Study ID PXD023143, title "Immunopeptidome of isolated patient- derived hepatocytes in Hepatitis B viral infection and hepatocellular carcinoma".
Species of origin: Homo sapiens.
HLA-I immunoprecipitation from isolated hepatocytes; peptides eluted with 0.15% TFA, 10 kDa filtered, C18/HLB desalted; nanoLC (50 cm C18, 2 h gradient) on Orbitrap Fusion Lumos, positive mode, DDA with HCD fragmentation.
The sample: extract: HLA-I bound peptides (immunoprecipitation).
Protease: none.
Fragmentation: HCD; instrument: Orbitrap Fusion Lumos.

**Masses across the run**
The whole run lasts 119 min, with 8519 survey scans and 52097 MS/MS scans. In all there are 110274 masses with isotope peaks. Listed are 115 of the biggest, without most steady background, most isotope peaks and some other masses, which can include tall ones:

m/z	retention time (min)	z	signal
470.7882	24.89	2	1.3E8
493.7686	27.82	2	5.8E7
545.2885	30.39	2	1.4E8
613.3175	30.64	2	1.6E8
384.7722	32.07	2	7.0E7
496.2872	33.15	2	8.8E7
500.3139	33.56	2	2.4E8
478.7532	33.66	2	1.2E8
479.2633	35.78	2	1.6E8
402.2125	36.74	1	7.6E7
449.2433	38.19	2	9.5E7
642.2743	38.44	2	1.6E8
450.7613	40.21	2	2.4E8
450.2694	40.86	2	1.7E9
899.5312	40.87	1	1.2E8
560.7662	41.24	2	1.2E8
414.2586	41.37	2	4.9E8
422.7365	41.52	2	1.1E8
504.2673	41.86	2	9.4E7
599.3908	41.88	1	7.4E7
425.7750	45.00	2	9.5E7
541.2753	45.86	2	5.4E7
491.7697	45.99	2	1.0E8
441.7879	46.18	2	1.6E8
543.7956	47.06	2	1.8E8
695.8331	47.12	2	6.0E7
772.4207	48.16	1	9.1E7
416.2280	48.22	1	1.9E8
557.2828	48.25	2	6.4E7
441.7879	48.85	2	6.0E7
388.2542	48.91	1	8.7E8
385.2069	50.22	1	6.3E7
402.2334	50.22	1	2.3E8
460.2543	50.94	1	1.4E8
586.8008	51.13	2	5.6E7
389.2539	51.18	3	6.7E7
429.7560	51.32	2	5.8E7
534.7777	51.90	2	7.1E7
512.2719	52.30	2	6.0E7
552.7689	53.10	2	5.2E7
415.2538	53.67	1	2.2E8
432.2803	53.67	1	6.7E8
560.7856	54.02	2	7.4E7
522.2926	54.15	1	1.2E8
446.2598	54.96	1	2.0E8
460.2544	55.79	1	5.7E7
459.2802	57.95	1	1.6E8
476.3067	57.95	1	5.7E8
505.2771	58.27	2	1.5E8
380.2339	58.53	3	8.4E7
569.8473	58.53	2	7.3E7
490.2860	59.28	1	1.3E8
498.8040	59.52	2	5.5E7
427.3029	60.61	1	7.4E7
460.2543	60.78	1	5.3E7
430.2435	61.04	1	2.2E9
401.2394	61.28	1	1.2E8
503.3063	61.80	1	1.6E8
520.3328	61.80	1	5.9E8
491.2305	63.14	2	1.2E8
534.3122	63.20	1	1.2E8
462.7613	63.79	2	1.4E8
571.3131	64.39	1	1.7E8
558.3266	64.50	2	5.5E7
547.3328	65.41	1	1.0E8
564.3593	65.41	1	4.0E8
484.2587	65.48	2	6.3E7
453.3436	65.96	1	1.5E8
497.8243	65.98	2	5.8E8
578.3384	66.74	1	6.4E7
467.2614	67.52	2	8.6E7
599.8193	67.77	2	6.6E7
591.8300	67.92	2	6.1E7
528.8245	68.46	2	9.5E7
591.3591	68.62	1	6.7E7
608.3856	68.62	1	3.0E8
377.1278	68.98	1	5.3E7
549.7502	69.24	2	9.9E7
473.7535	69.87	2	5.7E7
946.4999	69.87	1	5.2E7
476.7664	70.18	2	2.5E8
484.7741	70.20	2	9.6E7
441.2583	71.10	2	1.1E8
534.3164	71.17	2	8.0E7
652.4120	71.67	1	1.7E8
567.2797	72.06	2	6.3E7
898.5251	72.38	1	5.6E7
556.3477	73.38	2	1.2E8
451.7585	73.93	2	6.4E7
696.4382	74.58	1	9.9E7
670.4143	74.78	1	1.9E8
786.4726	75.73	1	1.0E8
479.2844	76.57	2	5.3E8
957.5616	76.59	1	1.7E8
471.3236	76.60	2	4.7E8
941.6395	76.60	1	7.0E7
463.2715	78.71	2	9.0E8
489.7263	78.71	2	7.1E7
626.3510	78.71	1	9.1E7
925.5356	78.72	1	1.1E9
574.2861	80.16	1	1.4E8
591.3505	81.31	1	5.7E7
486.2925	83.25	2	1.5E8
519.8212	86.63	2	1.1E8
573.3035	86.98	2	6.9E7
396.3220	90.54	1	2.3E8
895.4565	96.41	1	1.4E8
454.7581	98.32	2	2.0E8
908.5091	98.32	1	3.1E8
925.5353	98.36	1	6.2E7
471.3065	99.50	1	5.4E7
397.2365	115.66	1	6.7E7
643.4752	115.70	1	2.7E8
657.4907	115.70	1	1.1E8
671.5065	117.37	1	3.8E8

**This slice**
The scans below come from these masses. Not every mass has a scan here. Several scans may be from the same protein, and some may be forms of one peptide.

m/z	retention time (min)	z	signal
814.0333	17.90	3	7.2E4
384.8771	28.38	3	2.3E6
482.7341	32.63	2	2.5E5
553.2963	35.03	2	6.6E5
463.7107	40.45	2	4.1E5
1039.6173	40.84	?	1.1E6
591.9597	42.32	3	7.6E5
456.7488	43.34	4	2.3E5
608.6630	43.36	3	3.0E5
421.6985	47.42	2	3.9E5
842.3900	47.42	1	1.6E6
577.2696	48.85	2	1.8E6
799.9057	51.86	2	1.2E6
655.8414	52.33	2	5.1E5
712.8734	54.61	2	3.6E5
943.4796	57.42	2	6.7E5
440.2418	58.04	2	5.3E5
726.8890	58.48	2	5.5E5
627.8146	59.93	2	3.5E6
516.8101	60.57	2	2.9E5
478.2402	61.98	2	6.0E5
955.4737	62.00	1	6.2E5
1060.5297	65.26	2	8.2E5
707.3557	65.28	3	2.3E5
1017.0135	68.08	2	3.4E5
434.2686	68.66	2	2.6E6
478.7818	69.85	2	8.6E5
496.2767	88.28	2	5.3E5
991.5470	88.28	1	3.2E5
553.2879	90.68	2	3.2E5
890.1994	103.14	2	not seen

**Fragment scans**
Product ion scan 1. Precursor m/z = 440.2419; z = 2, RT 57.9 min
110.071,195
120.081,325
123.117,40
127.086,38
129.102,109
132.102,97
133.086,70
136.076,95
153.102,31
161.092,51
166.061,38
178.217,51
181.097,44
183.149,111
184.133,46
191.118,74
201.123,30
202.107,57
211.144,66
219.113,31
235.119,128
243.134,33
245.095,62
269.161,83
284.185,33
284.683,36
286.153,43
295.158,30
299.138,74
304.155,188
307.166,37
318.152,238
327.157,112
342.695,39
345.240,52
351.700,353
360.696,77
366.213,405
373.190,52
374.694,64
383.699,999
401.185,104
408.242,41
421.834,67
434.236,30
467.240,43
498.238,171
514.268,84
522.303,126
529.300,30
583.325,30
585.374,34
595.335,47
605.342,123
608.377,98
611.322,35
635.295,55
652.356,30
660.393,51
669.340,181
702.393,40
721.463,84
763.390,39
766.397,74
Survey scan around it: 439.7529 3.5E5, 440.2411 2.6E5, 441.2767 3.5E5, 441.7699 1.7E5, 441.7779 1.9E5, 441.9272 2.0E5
Suggested sequence: LPM(ox)GVPHI [0.99]
Labelled peaks: {"Imm-H": 110.071, "y1": 132.102, "a2": 183.149, "b2": 211.144, "y2": 269.161, "y7-CH4SO 2+": 351.700, "y3": 366.213, "b7 2+": 374.694, "y7 2+": 383.699, "PM(ox)GV internal": 401.185, "p-CH4SO 2+": 408.242, "PM(ox)GVP internal": 498.238, "b5": 514.268, "y5": 522.303, "a6": 583.325, "y6-CH4SO": 605.342, "b6": 611.322, "PM(ox)GVPH internal": 635.295, "y6": 669.340, "y7-CH4SO": 702.393, "y7": 766.397}

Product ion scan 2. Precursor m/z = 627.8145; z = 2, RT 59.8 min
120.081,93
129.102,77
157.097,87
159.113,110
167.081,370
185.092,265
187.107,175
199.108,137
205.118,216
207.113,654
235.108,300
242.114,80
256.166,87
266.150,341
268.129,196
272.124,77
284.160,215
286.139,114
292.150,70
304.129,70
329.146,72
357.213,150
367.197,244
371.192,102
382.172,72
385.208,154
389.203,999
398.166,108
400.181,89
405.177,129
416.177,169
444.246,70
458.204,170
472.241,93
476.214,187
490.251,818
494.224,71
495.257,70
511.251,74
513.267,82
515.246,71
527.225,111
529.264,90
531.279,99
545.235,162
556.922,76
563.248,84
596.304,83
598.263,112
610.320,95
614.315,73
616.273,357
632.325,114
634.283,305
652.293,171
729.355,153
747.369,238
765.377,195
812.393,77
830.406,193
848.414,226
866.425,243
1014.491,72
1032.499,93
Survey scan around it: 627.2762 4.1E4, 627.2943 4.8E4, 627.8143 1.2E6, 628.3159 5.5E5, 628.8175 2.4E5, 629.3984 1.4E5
Suggested sequence: SFSTASAITPSVS [0.99]
Labelled peaks: {"Imm-F": 120.081, "PS-CO internal": 157.097, "PS-H2O internal": 167.081, "PS internal": 185.092, "y2-H2O": 187.107, "TP internal": 199.108, "y2": 205.118, "a2": 207.113, "b2": 235.108, "PSV-H2O internal": 266.150, "TPS-H2O internal": 268.129, "PSV internal": 284.160, "TPS internal": 286.139, "y3": 292.150, "b3-H2O": 304.129, "y4-H2O": 371.192, "TPSV internal": 385.208, "y4": 389.203, "b4-H2O": 405.177, "y5-H2O": 472.241, "b5-H2O": 476.214, "y5": 490.251, "b5": 494.224, "b6-H2O": 563.248, "b7-H2O": 634.283, "b7": 652.293, "b8-H2O": 747.369, "b8": 765.377, "b9-H2O": 848.414, "b9": 866.425, "b11-H2O": 1032.499}

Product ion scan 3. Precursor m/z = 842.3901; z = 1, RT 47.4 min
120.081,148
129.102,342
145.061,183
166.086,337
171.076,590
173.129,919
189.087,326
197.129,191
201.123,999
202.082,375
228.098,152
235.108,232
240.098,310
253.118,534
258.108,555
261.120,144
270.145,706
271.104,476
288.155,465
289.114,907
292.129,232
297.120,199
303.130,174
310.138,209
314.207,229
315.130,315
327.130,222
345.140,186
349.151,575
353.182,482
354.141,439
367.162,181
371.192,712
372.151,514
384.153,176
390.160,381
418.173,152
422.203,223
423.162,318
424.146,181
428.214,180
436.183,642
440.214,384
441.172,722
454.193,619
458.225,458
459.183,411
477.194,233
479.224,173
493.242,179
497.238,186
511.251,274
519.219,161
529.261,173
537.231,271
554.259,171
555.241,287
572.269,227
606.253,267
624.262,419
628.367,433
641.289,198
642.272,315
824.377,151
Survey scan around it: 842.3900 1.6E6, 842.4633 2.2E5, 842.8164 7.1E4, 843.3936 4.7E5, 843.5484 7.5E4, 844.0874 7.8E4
Suggested sequence: SISTSGGSF [0.99]
Labelled peaks: {"Imm-F": 120.081, "y1": 166.086, "a2": 173.129, "b2": 201.123, "SGG internal": 202.082, "y2-H2O": 235.108, "y2": 253.118, "b3": 288.155, "SGGS internal": 289.114, "y3-H2O": 292.129, "TSGG internal": 303.130, "y3": 310.138, "y4-H2O": 349.151, "y4": 367.162, "b4-H2O": 371.192, "y5-H2O": 436.183, "y5": 454.193, "b5-H2O": 458.225, "y6-H2O": 537.231, "y6": 555.241, "b7-H2O": 572.269, "y7-H2O": 624.262, "y7": 642.272, "p-H2O": 824.377}

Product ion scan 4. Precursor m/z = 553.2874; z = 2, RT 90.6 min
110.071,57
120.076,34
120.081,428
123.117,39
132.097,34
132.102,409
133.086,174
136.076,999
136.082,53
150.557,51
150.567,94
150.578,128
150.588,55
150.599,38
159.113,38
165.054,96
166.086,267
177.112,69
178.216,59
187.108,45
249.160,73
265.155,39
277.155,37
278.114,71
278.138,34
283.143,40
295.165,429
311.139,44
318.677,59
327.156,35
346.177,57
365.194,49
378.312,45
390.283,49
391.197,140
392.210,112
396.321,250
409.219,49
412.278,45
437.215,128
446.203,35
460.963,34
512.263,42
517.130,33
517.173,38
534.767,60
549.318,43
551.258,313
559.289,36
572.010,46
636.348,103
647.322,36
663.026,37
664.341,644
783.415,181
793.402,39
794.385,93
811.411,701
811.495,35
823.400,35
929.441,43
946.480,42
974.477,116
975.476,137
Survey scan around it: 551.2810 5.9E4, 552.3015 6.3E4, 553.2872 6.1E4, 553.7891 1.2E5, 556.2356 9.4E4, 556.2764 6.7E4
Suggested sequence: DALHNLFYI [0.90]
Labelled peaks: {"Imm-H": 110.071, "Imm-F": 120.081, "y1": 132.102, "Imm-Y": 136.076, "y2-H2O": 277.155, "FY-CO internal": 283.143, "y2": 295.165, "FY internal": 311.139, "LHN internal": 365.194, "a4": 409.219, "b4": 437.215, "HNLF internal": 512.263, "b5": 551.258, "a6": 636.348, "b6-NH3": 647.322, "b6": 664.341, "a7": 783.415, "b7-H2O": 793.402, "b7-NH3": 794.385, "b7": 811.411, "a8": 946.480, "b8": 974.477, "b8 isotope": 975.476}

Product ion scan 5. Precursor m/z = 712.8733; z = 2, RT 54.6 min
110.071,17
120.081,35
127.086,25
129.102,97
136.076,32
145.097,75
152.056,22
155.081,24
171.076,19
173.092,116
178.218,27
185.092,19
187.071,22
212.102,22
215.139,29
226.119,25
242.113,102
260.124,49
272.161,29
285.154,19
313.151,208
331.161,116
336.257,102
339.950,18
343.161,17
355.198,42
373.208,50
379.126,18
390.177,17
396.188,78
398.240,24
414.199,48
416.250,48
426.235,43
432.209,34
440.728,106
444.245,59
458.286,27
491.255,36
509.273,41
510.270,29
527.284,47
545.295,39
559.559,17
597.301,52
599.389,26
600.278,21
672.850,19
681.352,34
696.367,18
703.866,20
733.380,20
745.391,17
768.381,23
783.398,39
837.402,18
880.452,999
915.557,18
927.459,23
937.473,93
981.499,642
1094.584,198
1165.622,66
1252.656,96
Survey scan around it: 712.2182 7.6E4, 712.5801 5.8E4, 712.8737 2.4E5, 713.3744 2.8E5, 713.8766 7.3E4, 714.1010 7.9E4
Suggested sequence: TASAITPSVSRTSF [0.99]
Labelled peaks: {"Imm-F": 120.081, "a2": 145.097, "b2-H2O": 155.081, "b2": 173.092, "PS internal": 185.092, "IT internal": 215.139, "b3-H2O": 242.113, "b3": 260.124, "SAI internal": 272.161, "b4-H2O": 313.151, "b4": 331.161, "SAIT internal": 373.208, "a5": 416.250, "b5-H2O": 426.235, "y8 2+": 440.728, "b5": 444.245, "y9 2+": 491.255, "y4": 510.270, "b6-H2O": 527.284, "b6": 545.295, "y5": 597.301, "y6": 696.367, "p-H2O 2+": 703.866, "y7": 783.398, "y8": 880.452, "y9": 981.499, "y10": 1094.584, "y11": 1165.622, "y12": 1252.656}

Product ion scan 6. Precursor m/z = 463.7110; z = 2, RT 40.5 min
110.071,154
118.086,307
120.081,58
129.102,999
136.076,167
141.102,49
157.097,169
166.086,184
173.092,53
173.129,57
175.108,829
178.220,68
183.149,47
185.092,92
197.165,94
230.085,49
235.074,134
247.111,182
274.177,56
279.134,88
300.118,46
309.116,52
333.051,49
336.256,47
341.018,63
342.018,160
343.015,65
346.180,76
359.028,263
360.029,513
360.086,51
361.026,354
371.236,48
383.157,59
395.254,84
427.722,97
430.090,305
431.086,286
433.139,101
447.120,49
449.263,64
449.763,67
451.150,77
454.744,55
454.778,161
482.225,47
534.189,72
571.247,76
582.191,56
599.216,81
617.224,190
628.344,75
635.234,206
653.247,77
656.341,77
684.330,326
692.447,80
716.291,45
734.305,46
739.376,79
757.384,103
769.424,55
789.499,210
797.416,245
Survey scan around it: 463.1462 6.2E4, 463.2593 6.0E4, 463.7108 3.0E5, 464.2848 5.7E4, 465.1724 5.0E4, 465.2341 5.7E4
Suggested sequence: SM(ox)SETTVGV [0.99]
Labelled peaks: {"y1": 118.086, "y2-H2O": 157.097, "y2": 175.108, "b2": 235.074, "y3": 274.177, "b4-H2O": 433.139, "b4": 451.150, "b5-H2O": 534.189, "b6-H2O": 635.234, "b6": 653.247, "b7-H2O": 734.305}

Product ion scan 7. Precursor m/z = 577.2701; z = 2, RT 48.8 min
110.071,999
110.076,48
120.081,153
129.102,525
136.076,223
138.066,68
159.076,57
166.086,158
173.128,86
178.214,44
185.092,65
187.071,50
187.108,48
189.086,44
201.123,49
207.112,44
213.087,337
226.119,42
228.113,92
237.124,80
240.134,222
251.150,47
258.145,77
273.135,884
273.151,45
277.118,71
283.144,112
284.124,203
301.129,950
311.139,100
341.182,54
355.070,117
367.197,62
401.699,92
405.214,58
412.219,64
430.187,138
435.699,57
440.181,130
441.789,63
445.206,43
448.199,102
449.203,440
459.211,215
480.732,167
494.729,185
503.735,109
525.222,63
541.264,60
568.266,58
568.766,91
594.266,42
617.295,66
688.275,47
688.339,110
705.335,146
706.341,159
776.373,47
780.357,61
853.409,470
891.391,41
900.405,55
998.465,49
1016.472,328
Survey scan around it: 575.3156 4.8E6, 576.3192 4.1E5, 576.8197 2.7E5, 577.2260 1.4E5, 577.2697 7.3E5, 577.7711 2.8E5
Suggested sequence: HYFEKPDAF [0.99]
Labelled peaks: {"Imm-H": 110.071, "Imm-F": 120.081, "Imm-Y": 136.076, "DA-CO internal": 159.076, "y1": 166.086, "PD-CO internal": 185.092, "DA internal": 187.071, "PD internal": 213.087, "y2": 237.124, "EK-H2O internal": 240.134, "EK internal": 258.145, "a2": 273.135, "FE internal": 277.118, "YF-CO internal": 283.144, "PDA internal": 284.124, "b2": 301.129, "YF internal": 311.139, "KPD internal": 341.182, "b6 2+": 401.699, "FEK internal": 405.214, "KPDA internal": 412.219, "b3-H2O": 430.187, "YFE internal": 440.181, "b3": 448.199, "y4": 449.203, "b7 2+": 459.211, "b8 2+": 494.729, "p-H2O 2+": 568.266, "b5": 705.335, "y6": 706.341, "y7": 853.409, "y8-H2O": 998.465, "y8": 1016.472}

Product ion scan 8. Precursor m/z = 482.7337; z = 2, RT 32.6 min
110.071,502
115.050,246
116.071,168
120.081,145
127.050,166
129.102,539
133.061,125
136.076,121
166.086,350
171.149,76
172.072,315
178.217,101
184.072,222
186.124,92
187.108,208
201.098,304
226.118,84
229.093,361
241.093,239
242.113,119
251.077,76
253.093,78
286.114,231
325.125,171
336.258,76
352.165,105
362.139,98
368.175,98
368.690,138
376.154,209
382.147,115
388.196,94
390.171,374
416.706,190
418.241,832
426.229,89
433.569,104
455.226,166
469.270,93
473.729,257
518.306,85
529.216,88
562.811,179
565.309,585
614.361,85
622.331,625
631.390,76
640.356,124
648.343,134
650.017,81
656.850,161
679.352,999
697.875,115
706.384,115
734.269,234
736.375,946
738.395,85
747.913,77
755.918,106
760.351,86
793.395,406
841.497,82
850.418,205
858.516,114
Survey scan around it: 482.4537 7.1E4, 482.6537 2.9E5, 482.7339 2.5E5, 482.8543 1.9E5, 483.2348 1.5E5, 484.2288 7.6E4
Suggested sequence: GGGGGGGFGRVS [0.99]
Labelled peaks: {"b2": 115.050, "Imm-F": 120.081, "b3": 172.072, "y2-H2O": 187.108, "a4": 201.098, "b4": 229.093, "b5": 286.114, "b6-H2O": 325.125, "y8 2+": 368.690, "b7-H2O": 382.147, "y9-H2O 2+": 388.196, "y10-H2O 2+": 416.706, "y4": 418.241, "p-H2O 2+": 473.729, "b8-H2O": 529.216, "y5": 565.309, "y6": 622.331, "y7": 679.352, "y8": 736.375, "b10": 760.351, "y9": 793.395, "y10": 850.418}

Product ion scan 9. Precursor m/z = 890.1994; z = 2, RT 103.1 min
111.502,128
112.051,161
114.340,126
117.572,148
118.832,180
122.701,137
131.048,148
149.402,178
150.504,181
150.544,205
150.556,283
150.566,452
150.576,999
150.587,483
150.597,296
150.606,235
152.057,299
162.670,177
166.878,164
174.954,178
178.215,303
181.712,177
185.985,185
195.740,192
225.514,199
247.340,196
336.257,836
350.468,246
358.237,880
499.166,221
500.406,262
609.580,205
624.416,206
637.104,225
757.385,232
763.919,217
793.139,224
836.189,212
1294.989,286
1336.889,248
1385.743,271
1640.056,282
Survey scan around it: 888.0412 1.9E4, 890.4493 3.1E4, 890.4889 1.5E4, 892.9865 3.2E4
Suggested sequence: no reliable match

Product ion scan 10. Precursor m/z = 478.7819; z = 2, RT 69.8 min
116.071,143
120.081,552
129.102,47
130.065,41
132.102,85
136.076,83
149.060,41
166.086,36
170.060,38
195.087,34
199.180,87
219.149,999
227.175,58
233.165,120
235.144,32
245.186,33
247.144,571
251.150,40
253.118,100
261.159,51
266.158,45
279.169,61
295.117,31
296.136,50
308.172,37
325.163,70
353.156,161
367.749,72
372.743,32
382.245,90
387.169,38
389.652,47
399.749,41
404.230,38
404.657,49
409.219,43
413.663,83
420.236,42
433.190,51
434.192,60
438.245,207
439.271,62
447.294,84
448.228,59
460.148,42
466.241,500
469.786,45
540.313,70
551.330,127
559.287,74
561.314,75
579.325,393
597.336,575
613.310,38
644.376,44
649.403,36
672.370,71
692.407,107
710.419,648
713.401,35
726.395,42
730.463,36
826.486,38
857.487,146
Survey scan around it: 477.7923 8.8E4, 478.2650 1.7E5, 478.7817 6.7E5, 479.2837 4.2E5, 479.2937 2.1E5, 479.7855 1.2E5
Suggested sequence: VFIGTGHLL [0.99]
Labelled peaks: {"Imm-F": 120.081, "y1": 132.102, "GH internal": 195.087, "a2": 219.149, "y2-H2O": 227.175, "FI-CO internal": 233.165, "y2": 245.186, "b2": 247.144, "HL internal": 251.150, "FI internal": 261.159, "TGH internal": 296.136, "GHL internal": 308.172, "GTGH internal": 353.156, "y3": 382.245, "b8-H2O 2+": 404.230, "TGHL internal": 409.219, "y5": 540.313, "y6-H2O": 579.325, "y6": 597.336, "y7-H2O": 692.407, "y7": 710.419, "y8": 857.487}

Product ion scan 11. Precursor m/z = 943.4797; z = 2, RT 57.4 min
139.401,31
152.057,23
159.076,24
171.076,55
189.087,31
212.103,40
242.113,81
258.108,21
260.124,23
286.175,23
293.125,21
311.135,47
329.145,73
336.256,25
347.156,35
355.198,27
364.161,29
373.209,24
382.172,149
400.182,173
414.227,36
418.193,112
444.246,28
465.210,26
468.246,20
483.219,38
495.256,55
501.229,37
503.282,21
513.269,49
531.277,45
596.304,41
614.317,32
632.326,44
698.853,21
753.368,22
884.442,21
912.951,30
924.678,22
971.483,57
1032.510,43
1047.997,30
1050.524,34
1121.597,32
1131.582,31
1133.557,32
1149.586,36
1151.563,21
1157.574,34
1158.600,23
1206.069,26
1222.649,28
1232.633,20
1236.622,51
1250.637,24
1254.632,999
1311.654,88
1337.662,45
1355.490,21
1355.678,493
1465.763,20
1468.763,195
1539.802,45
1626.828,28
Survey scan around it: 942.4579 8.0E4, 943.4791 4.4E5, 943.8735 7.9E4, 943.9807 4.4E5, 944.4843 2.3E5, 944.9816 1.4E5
Relative to scan 5, the neutral mass is about 461.21 Da heavier. Shifted by that mass: that scan's y4 to 971.483 (y9 here), y6 to 1157.574 (y11 here), y11 to 1626.828 (y16 here).
Suggested sequence: STASAITPSVSRTSFTSVS [0.99]
Labelled peaks: {"AS internal": 159.076, "b2-H2O": 171.076, "b2": 189.087, "b3-H2O": 242.113, "b3": 260.124, "AIT internal": 286.175, "b4-H2O": 329.145, "b4": 347.156, "SAIT internal": 373.209, "b5-H2O": 400.182, "b5": 418.193, "a6": 503.282, "b6-H2O": 513.269, "b6": 531.277, "b7-H2O": 614.317, "b7": 632.326, "y8": 884.442, "y9": 971.483, "y11": 1157.574, "y12-H2O": 1236.622, "y12": 1254.632, "y13-H2O": 1337.662, "y13": 1355.678, "y14": 1468.763, "y15": 1539.802, "y16": 1626.828}

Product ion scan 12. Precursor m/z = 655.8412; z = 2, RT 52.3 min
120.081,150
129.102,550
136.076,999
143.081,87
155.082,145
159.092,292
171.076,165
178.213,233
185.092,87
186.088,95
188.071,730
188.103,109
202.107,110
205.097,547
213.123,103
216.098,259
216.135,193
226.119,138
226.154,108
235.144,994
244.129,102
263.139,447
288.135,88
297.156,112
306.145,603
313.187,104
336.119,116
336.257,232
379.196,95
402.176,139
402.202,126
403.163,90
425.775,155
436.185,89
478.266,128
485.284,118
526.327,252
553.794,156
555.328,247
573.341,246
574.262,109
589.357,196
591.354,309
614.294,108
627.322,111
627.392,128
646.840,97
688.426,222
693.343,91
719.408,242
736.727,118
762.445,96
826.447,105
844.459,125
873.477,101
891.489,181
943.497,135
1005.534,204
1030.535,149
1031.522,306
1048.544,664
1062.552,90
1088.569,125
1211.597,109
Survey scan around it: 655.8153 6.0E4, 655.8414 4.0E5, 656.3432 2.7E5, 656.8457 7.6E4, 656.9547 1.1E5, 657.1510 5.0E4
Suggested sequence: VYSKIQATNTW [0.99]
Labelled peaks: {"Imm-Y": 136.076, "Imm-W": 159.092, "TN-CO internal": 188.103, "y1": 205.097, "TN internal": 216.098, "SK internal": 216.135, "a2": 235.144, "b2": 263.139, "y2-H2O": 288.135, "y2": 306.145, "IQA internal": 313.187, "YSK internal": 379.196, "y3-H2O": 402.176, "y3-NH3": 403.163, "b4": 478.266, "b10 2+": 553.794, "b5-H2O": 573.341, "y5-H2O": 574.262, "b5": 591.354, "p-H2O 2+": 646.840, "b6": 719.408, "b8-H2O": 873.477, "b8": 891.489, "y8-H2O": 943.497, "b9": 1005.534, "y9-H2O": 1030.535, "y9-NH3": 1031.522, "y9": 1048.544, "b10-H2O": 1088.569, "y10": 1211.597}

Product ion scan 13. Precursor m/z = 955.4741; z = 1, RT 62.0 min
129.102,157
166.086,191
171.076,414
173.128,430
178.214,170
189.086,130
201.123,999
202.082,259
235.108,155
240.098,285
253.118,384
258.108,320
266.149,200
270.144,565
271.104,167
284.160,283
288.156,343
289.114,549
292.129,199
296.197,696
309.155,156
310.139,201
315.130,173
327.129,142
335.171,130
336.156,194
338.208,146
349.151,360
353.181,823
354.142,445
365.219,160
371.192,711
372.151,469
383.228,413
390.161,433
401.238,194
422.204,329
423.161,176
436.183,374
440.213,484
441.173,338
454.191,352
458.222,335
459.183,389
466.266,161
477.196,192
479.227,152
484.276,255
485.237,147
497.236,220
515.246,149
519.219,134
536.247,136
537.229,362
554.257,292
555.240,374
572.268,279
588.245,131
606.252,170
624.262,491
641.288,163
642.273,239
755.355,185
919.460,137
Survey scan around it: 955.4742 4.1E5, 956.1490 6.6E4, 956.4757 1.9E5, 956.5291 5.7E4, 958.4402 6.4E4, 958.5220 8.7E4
Relative to scan 3, the neutral mass is about 113.08 Da heavier. Shared peaks include that scan's y1, y2, y3, y5, y6 and y7. Shifted by that mass: that scan's b3 to 401.238 (b4 here).
Suggested sequence: ISISTSGGSF [0.99]
Labelled peaks: {"y1": 166.086, "a2": 173.128, "b2": 201.123, "SGG internal": 202.082, "y2-H2O": 235.108, "y2": 253.118, "SIS-H2O internal": 270.144, "SIS internal": 288.156, "SGGS internal": 289.114, "y3-H2O": 292.129, "y3": 310.139, "y4-H2O": 349.151, "b4": 401.238, "y5-H2O": 436.183, "y5": 454.191, "b5-H2O": 484.276, "y6-H2O": 537.229, "y6": 555.240, "y7-H2O": 624.262, "y7": 642.273, "y8": 755.355}

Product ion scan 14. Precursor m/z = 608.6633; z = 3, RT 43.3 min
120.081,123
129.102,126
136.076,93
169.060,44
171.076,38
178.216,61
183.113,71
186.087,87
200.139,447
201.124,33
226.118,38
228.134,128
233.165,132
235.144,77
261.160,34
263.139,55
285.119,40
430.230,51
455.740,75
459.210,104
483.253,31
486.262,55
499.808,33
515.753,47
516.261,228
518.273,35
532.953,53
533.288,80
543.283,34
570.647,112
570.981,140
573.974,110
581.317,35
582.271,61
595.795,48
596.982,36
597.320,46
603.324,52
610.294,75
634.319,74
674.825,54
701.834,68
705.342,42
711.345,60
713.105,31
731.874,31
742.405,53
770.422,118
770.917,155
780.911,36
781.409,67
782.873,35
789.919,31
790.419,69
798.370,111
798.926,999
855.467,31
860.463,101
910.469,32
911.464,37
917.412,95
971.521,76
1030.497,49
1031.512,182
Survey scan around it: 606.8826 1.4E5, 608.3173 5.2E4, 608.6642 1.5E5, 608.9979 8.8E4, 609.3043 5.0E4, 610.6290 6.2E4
Suggested sequence: NLGGSKRISISTSGGSFR [0.90]
Labelled peaks: {"Imm-F": 120.081, "a2": 200.139, "b2": 228.134, "y16 3+": 532.953, "y16 3+ isotope": 533.288, "y17 3+": 570.647, "y17 3+ isotope": 570.981, "y6": 610.294, "y7": 711.345, "y15 2+": 770.422, "y15 2+ isotope": 770.917, "y16-H2O 2+": 789.919, "y16-NH3 2+": 790.419, "y8": 798.370, "y16 2+": 798.926, "y17 2+": 855.467, "y9": 911.464}

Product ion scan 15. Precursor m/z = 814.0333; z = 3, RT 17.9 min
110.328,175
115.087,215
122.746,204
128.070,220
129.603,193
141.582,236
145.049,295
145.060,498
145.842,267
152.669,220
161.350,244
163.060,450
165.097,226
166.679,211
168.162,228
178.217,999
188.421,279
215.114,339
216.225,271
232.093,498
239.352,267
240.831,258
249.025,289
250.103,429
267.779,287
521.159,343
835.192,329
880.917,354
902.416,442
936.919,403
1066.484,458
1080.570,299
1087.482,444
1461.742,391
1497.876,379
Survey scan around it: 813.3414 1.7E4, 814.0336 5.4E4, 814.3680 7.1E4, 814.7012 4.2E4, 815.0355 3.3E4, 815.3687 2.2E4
Suggested sequence: unknown

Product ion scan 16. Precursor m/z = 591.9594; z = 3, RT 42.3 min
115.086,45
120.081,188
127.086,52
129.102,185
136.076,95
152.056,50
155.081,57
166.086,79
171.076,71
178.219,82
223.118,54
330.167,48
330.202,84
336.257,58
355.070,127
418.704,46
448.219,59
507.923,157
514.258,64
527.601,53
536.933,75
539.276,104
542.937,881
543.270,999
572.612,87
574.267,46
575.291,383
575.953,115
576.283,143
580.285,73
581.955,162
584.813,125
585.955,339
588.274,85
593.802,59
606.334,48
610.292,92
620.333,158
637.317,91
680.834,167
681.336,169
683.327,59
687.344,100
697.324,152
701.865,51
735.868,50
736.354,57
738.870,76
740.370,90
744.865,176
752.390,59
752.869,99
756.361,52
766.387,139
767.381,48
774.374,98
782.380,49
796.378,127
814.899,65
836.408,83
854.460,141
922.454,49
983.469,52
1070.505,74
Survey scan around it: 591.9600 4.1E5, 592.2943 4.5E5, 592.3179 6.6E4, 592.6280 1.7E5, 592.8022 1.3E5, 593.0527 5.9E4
Suggested sequence: (ac)-SRQSSVSFRSGGSRSF [0.99]
Labelled peaks: {"Imm-F": 120.081, "y1": 166.086, "y8-NH3 2+": 418.704, "b9 2+": 539.276, "p-H2O 3+": 585.955, "b5": 588.274, "y11 2+": 593.802, "y6": 610.292, "y12 2+": 637.317, "y13 2+": 680.834, "y13 2+ isotope": 681.336, "b13 2+": 683.327, "b6": 687.344, "y7": 697.324, "y14-NH3 2+": 736.354, "y14 2+": 744.865, "b14-NH3 2+": 752.869, "b7-H2O": 756.361, "b7": 774.374, "b15-NH3 2+": 796.378, "y8-NH3": 836.408, "y9-NH3": 983.469, "y10-NH3": 1070.505}

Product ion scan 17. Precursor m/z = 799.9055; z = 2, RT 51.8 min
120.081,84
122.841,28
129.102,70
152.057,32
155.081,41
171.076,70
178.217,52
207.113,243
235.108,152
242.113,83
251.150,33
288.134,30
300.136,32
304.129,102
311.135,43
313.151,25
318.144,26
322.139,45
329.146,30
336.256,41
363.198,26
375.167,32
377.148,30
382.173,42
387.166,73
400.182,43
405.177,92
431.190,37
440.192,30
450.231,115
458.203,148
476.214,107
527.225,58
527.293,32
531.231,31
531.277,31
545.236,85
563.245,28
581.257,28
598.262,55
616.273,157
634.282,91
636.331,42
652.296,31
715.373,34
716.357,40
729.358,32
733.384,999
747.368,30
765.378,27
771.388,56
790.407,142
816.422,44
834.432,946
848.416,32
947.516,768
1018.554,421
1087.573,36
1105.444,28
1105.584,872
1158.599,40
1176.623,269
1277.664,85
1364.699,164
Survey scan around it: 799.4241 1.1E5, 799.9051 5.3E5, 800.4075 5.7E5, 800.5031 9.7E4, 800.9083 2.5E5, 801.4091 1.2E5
Against scan 2, the neutral mass is about 344.18 Da heavier. The peaks in common include that scan's b2, b7 and b8. Shifted by that mass: scan 2's y3 to 636.331 (y6 here), y4 to 733.384 (y7 here), y5 to 834.432 (y8 here).
Suggested sequence: SFSTASAITPSVSRTS [0.99]
Labelled peaks: {"Imm-F": 120.081, "a2": 207.113, "b2": 235.108, "b3-H2O": 304.129, "b3": 322.139, "y3": 363.198, "b4-H2O": 405.177, "y4": 450.231, "b5-H2O": 476.214, "PSVSR internal": 527.293, "b6-H2O": 563.245, "b6": 581.257, "b7-H2O": 634.282, "y6": 636.331, "b7": 652.296, "y7-H2O": 715.373, "y7-NH3": 716.357, "y7": 733.384, "b8-H2O": 747.368, "b8": 765.378, "y8-H2O": 816.422, "y8": 834.432, "b9-H2O": 848.416, "y9": 947.516, "y10": 1018.554, "y11-H2O": 1087.573, "y11": 1105.584, "y12": 1176.623, "y13": 1277.664, "y14": 1364.699}

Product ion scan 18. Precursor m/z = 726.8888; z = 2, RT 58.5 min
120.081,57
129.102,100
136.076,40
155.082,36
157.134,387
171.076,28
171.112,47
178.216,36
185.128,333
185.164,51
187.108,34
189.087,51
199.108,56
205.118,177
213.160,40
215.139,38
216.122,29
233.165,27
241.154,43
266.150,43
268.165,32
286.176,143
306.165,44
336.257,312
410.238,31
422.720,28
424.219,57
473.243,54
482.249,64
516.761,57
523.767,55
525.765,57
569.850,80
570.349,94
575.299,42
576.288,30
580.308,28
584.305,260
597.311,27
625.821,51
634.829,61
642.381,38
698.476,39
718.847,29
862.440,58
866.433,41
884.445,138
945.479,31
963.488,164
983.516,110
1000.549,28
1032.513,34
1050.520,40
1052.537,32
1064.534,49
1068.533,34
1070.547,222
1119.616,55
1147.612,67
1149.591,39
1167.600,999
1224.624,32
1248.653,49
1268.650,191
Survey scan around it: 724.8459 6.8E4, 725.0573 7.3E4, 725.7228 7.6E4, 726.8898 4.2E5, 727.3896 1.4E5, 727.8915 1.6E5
Suggested sequence: AITPSVSRTSFTSV [0.99]
Labelled peaks: {"Imm-F": 120.081, "a2": 157.134, "TS-H2O internal": 171.076, "TP-CO internal": 171.112, "b2": 185.128, "y2-H2O": 187.108, "TS internal": 189.087, "TP internal": 199.108, "y2": 205.118, "IT internal": 215.139, "b3-H2O": 268.165, "b3": 286.176, "y3": 306.165, "y11-H2O 2+": 575.299, "y11 2+": 584.305, "y12-H2O 2+": 625.821, "y12 2+": 634.829, "y8-H2O": 866.433, "y8": 884.445, "y9": 983.516, "b10": 1000.549, "y10-H2O": 1052.537, "y10": 1070.547, "a11": 1119.616, "b11": 1147.612, "y11-H2O": 1149.591, "y11": 1167.600, "b12": 1248.653, "y12": 1268.650}

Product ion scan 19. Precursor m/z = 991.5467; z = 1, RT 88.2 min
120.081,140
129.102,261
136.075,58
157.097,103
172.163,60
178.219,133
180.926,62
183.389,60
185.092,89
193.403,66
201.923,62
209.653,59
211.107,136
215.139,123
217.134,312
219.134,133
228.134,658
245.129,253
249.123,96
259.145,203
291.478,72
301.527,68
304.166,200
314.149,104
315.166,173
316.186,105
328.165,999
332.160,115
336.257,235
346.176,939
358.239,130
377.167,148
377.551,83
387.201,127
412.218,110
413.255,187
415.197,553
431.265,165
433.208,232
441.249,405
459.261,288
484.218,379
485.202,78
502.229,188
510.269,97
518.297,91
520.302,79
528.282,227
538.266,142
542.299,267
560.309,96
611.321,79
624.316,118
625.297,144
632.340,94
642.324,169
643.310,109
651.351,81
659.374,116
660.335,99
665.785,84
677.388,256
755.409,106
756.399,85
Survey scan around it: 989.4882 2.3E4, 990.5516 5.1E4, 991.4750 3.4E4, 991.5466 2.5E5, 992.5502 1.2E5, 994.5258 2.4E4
Suggested sequence: NLSPFTITV [0.98]
Labelled peaks: {"Imm-F": 120.081, "y2": 219.134, "b2": 228.134, "b3": 315.166, "b4": 412.218, "a6": 632.340, "b6-H2O": 642.324, "b6-NH3": 643.310, "y6-H2O": 659.374, "b6": 660.335, "y6": 677.388, "b7-H2O": 755.409, "b7-NH3": 756.399}

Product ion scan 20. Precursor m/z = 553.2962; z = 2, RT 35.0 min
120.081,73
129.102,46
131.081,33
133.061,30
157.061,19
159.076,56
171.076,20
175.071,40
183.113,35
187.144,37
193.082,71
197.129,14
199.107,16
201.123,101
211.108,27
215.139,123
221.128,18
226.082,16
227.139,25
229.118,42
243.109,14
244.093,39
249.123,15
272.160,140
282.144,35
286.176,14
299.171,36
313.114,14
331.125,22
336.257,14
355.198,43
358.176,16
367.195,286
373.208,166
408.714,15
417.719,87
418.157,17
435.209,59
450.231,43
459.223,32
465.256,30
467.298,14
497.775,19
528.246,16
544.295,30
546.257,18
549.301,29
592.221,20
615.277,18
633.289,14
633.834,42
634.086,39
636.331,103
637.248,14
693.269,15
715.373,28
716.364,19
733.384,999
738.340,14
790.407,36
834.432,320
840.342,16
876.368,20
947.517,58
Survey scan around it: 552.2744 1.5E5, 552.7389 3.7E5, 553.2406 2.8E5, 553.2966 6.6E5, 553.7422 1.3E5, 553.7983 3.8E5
Relative to scan 17, the neutral mass is about 493.22 Da lighter. Shared peaks include that scan's y4, y6, y7, y8 and y9. Moved by the same mass: that scan's b7 to 159.076 (b2 here), b8 to 272.160 (b3 here).
Suggested sequence: SAITPSVSRTS [0.98]
Labelled peaks: {"a2": 131.081, "b2": 159.076, "IT-CO internal": 187.144, "IT-H2O internal": 197.129, "TP internal": 199.107, "IT internal": 215.139, "b3": 272.160, "AIT internal": 286.176, "b4-H2O": 355.198, "y7 2+": 367.195, "b4": 373.208, "y8-H2O 2+": 408.714, "y8 2+": 417.719, "y4": 450.231, "y9-H2O 2+": 465.256, "p-H2O 2+": 544.295, "y5": 549.301, "y6": 636.331, "y7-H2O": 715.373, "y7-NH3": 716.364, "y7": 733.384, "y8": 834.432, "y9": 947.517}

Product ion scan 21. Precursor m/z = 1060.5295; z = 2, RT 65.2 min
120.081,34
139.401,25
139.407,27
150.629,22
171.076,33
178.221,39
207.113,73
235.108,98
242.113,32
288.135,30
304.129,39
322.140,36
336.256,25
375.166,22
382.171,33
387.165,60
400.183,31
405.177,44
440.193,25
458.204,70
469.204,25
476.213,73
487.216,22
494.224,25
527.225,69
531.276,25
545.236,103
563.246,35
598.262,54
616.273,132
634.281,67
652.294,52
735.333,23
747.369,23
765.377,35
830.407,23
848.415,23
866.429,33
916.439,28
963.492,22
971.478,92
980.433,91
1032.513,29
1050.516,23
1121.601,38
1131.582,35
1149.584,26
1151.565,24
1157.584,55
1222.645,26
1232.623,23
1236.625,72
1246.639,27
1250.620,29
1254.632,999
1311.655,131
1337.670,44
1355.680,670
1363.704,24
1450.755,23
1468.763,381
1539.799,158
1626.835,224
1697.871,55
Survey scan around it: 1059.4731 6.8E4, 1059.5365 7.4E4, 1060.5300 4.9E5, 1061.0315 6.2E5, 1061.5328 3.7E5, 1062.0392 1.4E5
Compared with scan 11, the neutral mass is about 234.10 Da heavier. Recurring here: scan 11's y9, y11, y12, y13, y14, y15 and y16. Moved by the same mass: that scan's b3 to 494.224 (b5 here), b5 to 652.294 (b7 here), b6 to 765.377 (b8 here), b7 to 866.429 (b9 here).
Suggested sequence: SFSTASAITPSVSRTSFTSVS [0.99]
Labelled peaks: {"Imm-F": 120.081, "a2": 207.113, "b2": 235.108, "b3-H2O": 304.129, "b3": 322.140, "b4-H2O": 405.177, "b5-H2O": 476.213, "b5": 494.224, "b6-H2O": 563.246, "b7-H2O": 634.281, "b7": 652.294, "b8": 765.377, "b9-H2O": 848.415, "b9": 866.429, "y9": 971.478, "b11": 1050.516, "b12": 1149.584, "y11": 1157.584, "y12": 1254.632, "y13-H2O": 1337.670, "y13": 1355.680, "y14-H2O": 1450.755, "y14": 1468.763, "y15": 1539.799, "y16": 1626.835, "y17": 1697.871}

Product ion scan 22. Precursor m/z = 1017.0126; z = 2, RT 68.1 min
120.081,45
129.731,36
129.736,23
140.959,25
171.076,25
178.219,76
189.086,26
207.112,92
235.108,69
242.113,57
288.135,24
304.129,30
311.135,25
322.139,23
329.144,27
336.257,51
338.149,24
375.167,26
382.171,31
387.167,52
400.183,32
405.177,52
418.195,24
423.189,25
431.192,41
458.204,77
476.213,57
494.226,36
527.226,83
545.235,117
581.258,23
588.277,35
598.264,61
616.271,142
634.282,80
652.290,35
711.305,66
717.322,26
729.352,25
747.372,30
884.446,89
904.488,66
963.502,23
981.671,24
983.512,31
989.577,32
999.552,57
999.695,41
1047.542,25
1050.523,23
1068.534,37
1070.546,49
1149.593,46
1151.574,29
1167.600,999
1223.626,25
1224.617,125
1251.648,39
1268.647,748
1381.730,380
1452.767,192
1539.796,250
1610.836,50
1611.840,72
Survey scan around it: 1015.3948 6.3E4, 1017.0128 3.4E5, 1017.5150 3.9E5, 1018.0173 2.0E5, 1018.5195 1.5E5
Against scan 21, the neutral mass is about 87.03 Da lighter. Shared peaks include that scan's b2, b3, b5 and b7. Moved by the same mass: scan 21's y9 to 884.446 (y8 here), y11 to 1070.546 (y10 here), y12 to 1167.600 (y11 here), y13 to 1268.647 (y12 here), y14 to 1381.730 (y13 here).
Suggested sequence: SFSTASAITPSVSRTSFTSV [0.99]
Labelled peaks: {"Imm-F": 120.081, "ST-H2O internal": 171.076, "ST internal": 189.086, "a2": 207.112, "b2": 235.108, "b3-H2O": 304.129, "b3": 322.139, "b4-H2O": 405.177, "b4": 423.189, "b5-H2O": 476.213, "b5": 494.226, "b6": 581.258, "b7-H2O": 634.282, "b7": 652.290, "y8": 884.446, "y9": 983.512, "y10": 1070.546, "y11": 1167.600, "y12": 1268.647, "y13": 1381.730, "y14": 1452.767, "y15": 1539.796, "y16": 1610.836, "y16 isotope": 1611.840}

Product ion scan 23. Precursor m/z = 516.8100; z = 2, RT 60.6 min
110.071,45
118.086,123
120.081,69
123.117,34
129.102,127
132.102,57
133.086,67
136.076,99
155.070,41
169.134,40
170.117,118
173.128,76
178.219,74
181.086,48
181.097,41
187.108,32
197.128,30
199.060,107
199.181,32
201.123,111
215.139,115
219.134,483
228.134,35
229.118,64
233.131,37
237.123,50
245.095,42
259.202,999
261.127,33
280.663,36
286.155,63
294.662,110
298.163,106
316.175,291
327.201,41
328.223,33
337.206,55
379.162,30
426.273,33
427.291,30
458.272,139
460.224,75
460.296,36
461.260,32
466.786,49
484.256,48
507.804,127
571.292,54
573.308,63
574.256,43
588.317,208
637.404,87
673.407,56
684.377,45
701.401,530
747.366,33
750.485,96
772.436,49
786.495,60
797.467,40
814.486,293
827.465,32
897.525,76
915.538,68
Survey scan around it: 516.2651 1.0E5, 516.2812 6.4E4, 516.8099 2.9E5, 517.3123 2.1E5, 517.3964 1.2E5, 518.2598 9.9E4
Suggested sequence: KIM(ox)AQILTV [0.98]
Labelled peaks: {"y1": 118.086, "y2-H2O": 201.123, "y2": 219.134, "b5 2+": 294.662, "ILT internal": 328.223, "AQIL internal": 426.273, "y4-H2O": 427.291, "b8 2+": 458.272, "IM(ox)AQ internal": 460.224, "p-H2O 2+": 507.804, "b5-NH3": 571.292, "b5": 588.317, "b6-CH4SO": 637.404, "a6": 673.407, "b6-NH3": 684.377, "b6": 701.401, "b7-CH4SO": 750.485, "a7": 786.495, "b7": 814.486, "b8-H2O": 897.525, "b8": 915.538}

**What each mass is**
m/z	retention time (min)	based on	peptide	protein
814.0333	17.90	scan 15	unknown	-
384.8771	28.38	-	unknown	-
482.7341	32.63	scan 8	GGGGGGGFGRVS	KRT5 (or a close relative), a contaminant
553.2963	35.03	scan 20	SAITPSVSRTS	KRT5 (or a close relative), a contaminant
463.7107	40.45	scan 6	SM(ox)SETTVGV	CD163
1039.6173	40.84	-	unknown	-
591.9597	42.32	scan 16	(ac)-SRQSSVSFRSGGSRSF	KRT5 (or a close relative), a contaminant
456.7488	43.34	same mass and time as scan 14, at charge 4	NLGGSKRISISTSGGSFR	KRT5 (or a close relative), a contaminant
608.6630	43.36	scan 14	NLGGSKRISISTSGGSFR	KRT5 (or a close relative), a contaminant
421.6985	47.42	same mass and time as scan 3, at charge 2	SISTSGGSF	KRT5 (or a close relative), a contaminant
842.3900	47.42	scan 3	SISTSGGSF	KRT5 (or a close relative), a contaminant
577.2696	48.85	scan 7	HYFEKPDAF	CYP2B6
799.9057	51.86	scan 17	SFSTASAITPSVSRTS	KRT5 (or a close relative), a contaminant
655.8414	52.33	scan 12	VYSKIQATNTW	CD163
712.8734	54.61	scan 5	TASAITPSVSRTSF	KRT5 (or a close relative), a contaminant
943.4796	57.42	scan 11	STASAITPSVSRTSFTSVS	KRT5 (or a close relative), a contaminant
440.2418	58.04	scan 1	LPM(ox)GVPHI	CYP2B6
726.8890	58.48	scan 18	AITPSVSRTSFTSV	KRT5 (or a close relative), a contaminant
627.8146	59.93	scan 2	SFSTASAITPSVS	KRT5 (or a close relative), a contaminant
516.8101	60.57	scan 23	KIM(ox)AQILTV	LRRK2
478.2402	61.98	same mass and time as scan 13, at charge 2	ISISTSGGSF	KRT5 (or a close relative), a contaminant
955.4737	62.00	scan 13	ISISTSGGSF	KRT5 (or a close relative), a contaminant
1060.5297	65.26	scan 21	SFSTASAITPSVSRTSFTSVS	KRT5 (or a close relative), a contaminant
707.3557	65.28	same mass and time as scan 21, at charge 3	SFSTASAITPSVSRTSFTSVS	KRT5 (or a close relative), a contaminant
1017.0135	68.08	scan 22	SFSTASAITPSVSRTSFTSV	KRT5 (or a close relative), a contaminant
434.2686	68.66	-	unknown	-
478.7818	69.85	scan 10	VFIGTGHLL	LRRK2
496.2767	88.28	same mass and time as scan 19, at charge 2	NLSPFTITV	CD163
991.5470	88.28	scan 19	NLSPFTITV	CD163
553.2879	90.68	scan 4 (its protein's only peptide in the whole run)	DALHNLFYI	PMS2 (rests on one peptide)
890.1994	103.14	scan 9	unknown	-

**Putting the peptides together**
- Scans 1 and 7: 2 peptides of Cytochrome P450 2B6 (CYP2B6, P20813). These scans cover residues 363-370 and 400-408 of its 491 residues.
- Scans 2, 3, 5, 8, 11, 13, 14, 16, 17, 18, 20, 21 and 22: 13 peptides of Keratin, type II cytoskeletal 5 (KRT5, P13647), a common contaminant. These scans cover residues 2-36, 39-50 and 67-84 of its 590 residues.
- Scans 6, 12 and 19: 3 peptides of Scavenger receptor cysteine-rich type 1 protein M130 (CD163, Q86VB7). These scans cover residues 23-31, 426-436 and 854-862 of its 1156 residues.
- Scans 10 and 23: 2 peptides of Leucine-rich repeat serine/threonine-protein kinase 2 (LRRK2, Q5S007). These scans cover residues 619-627 and 1605-1613 of its 2527 residues.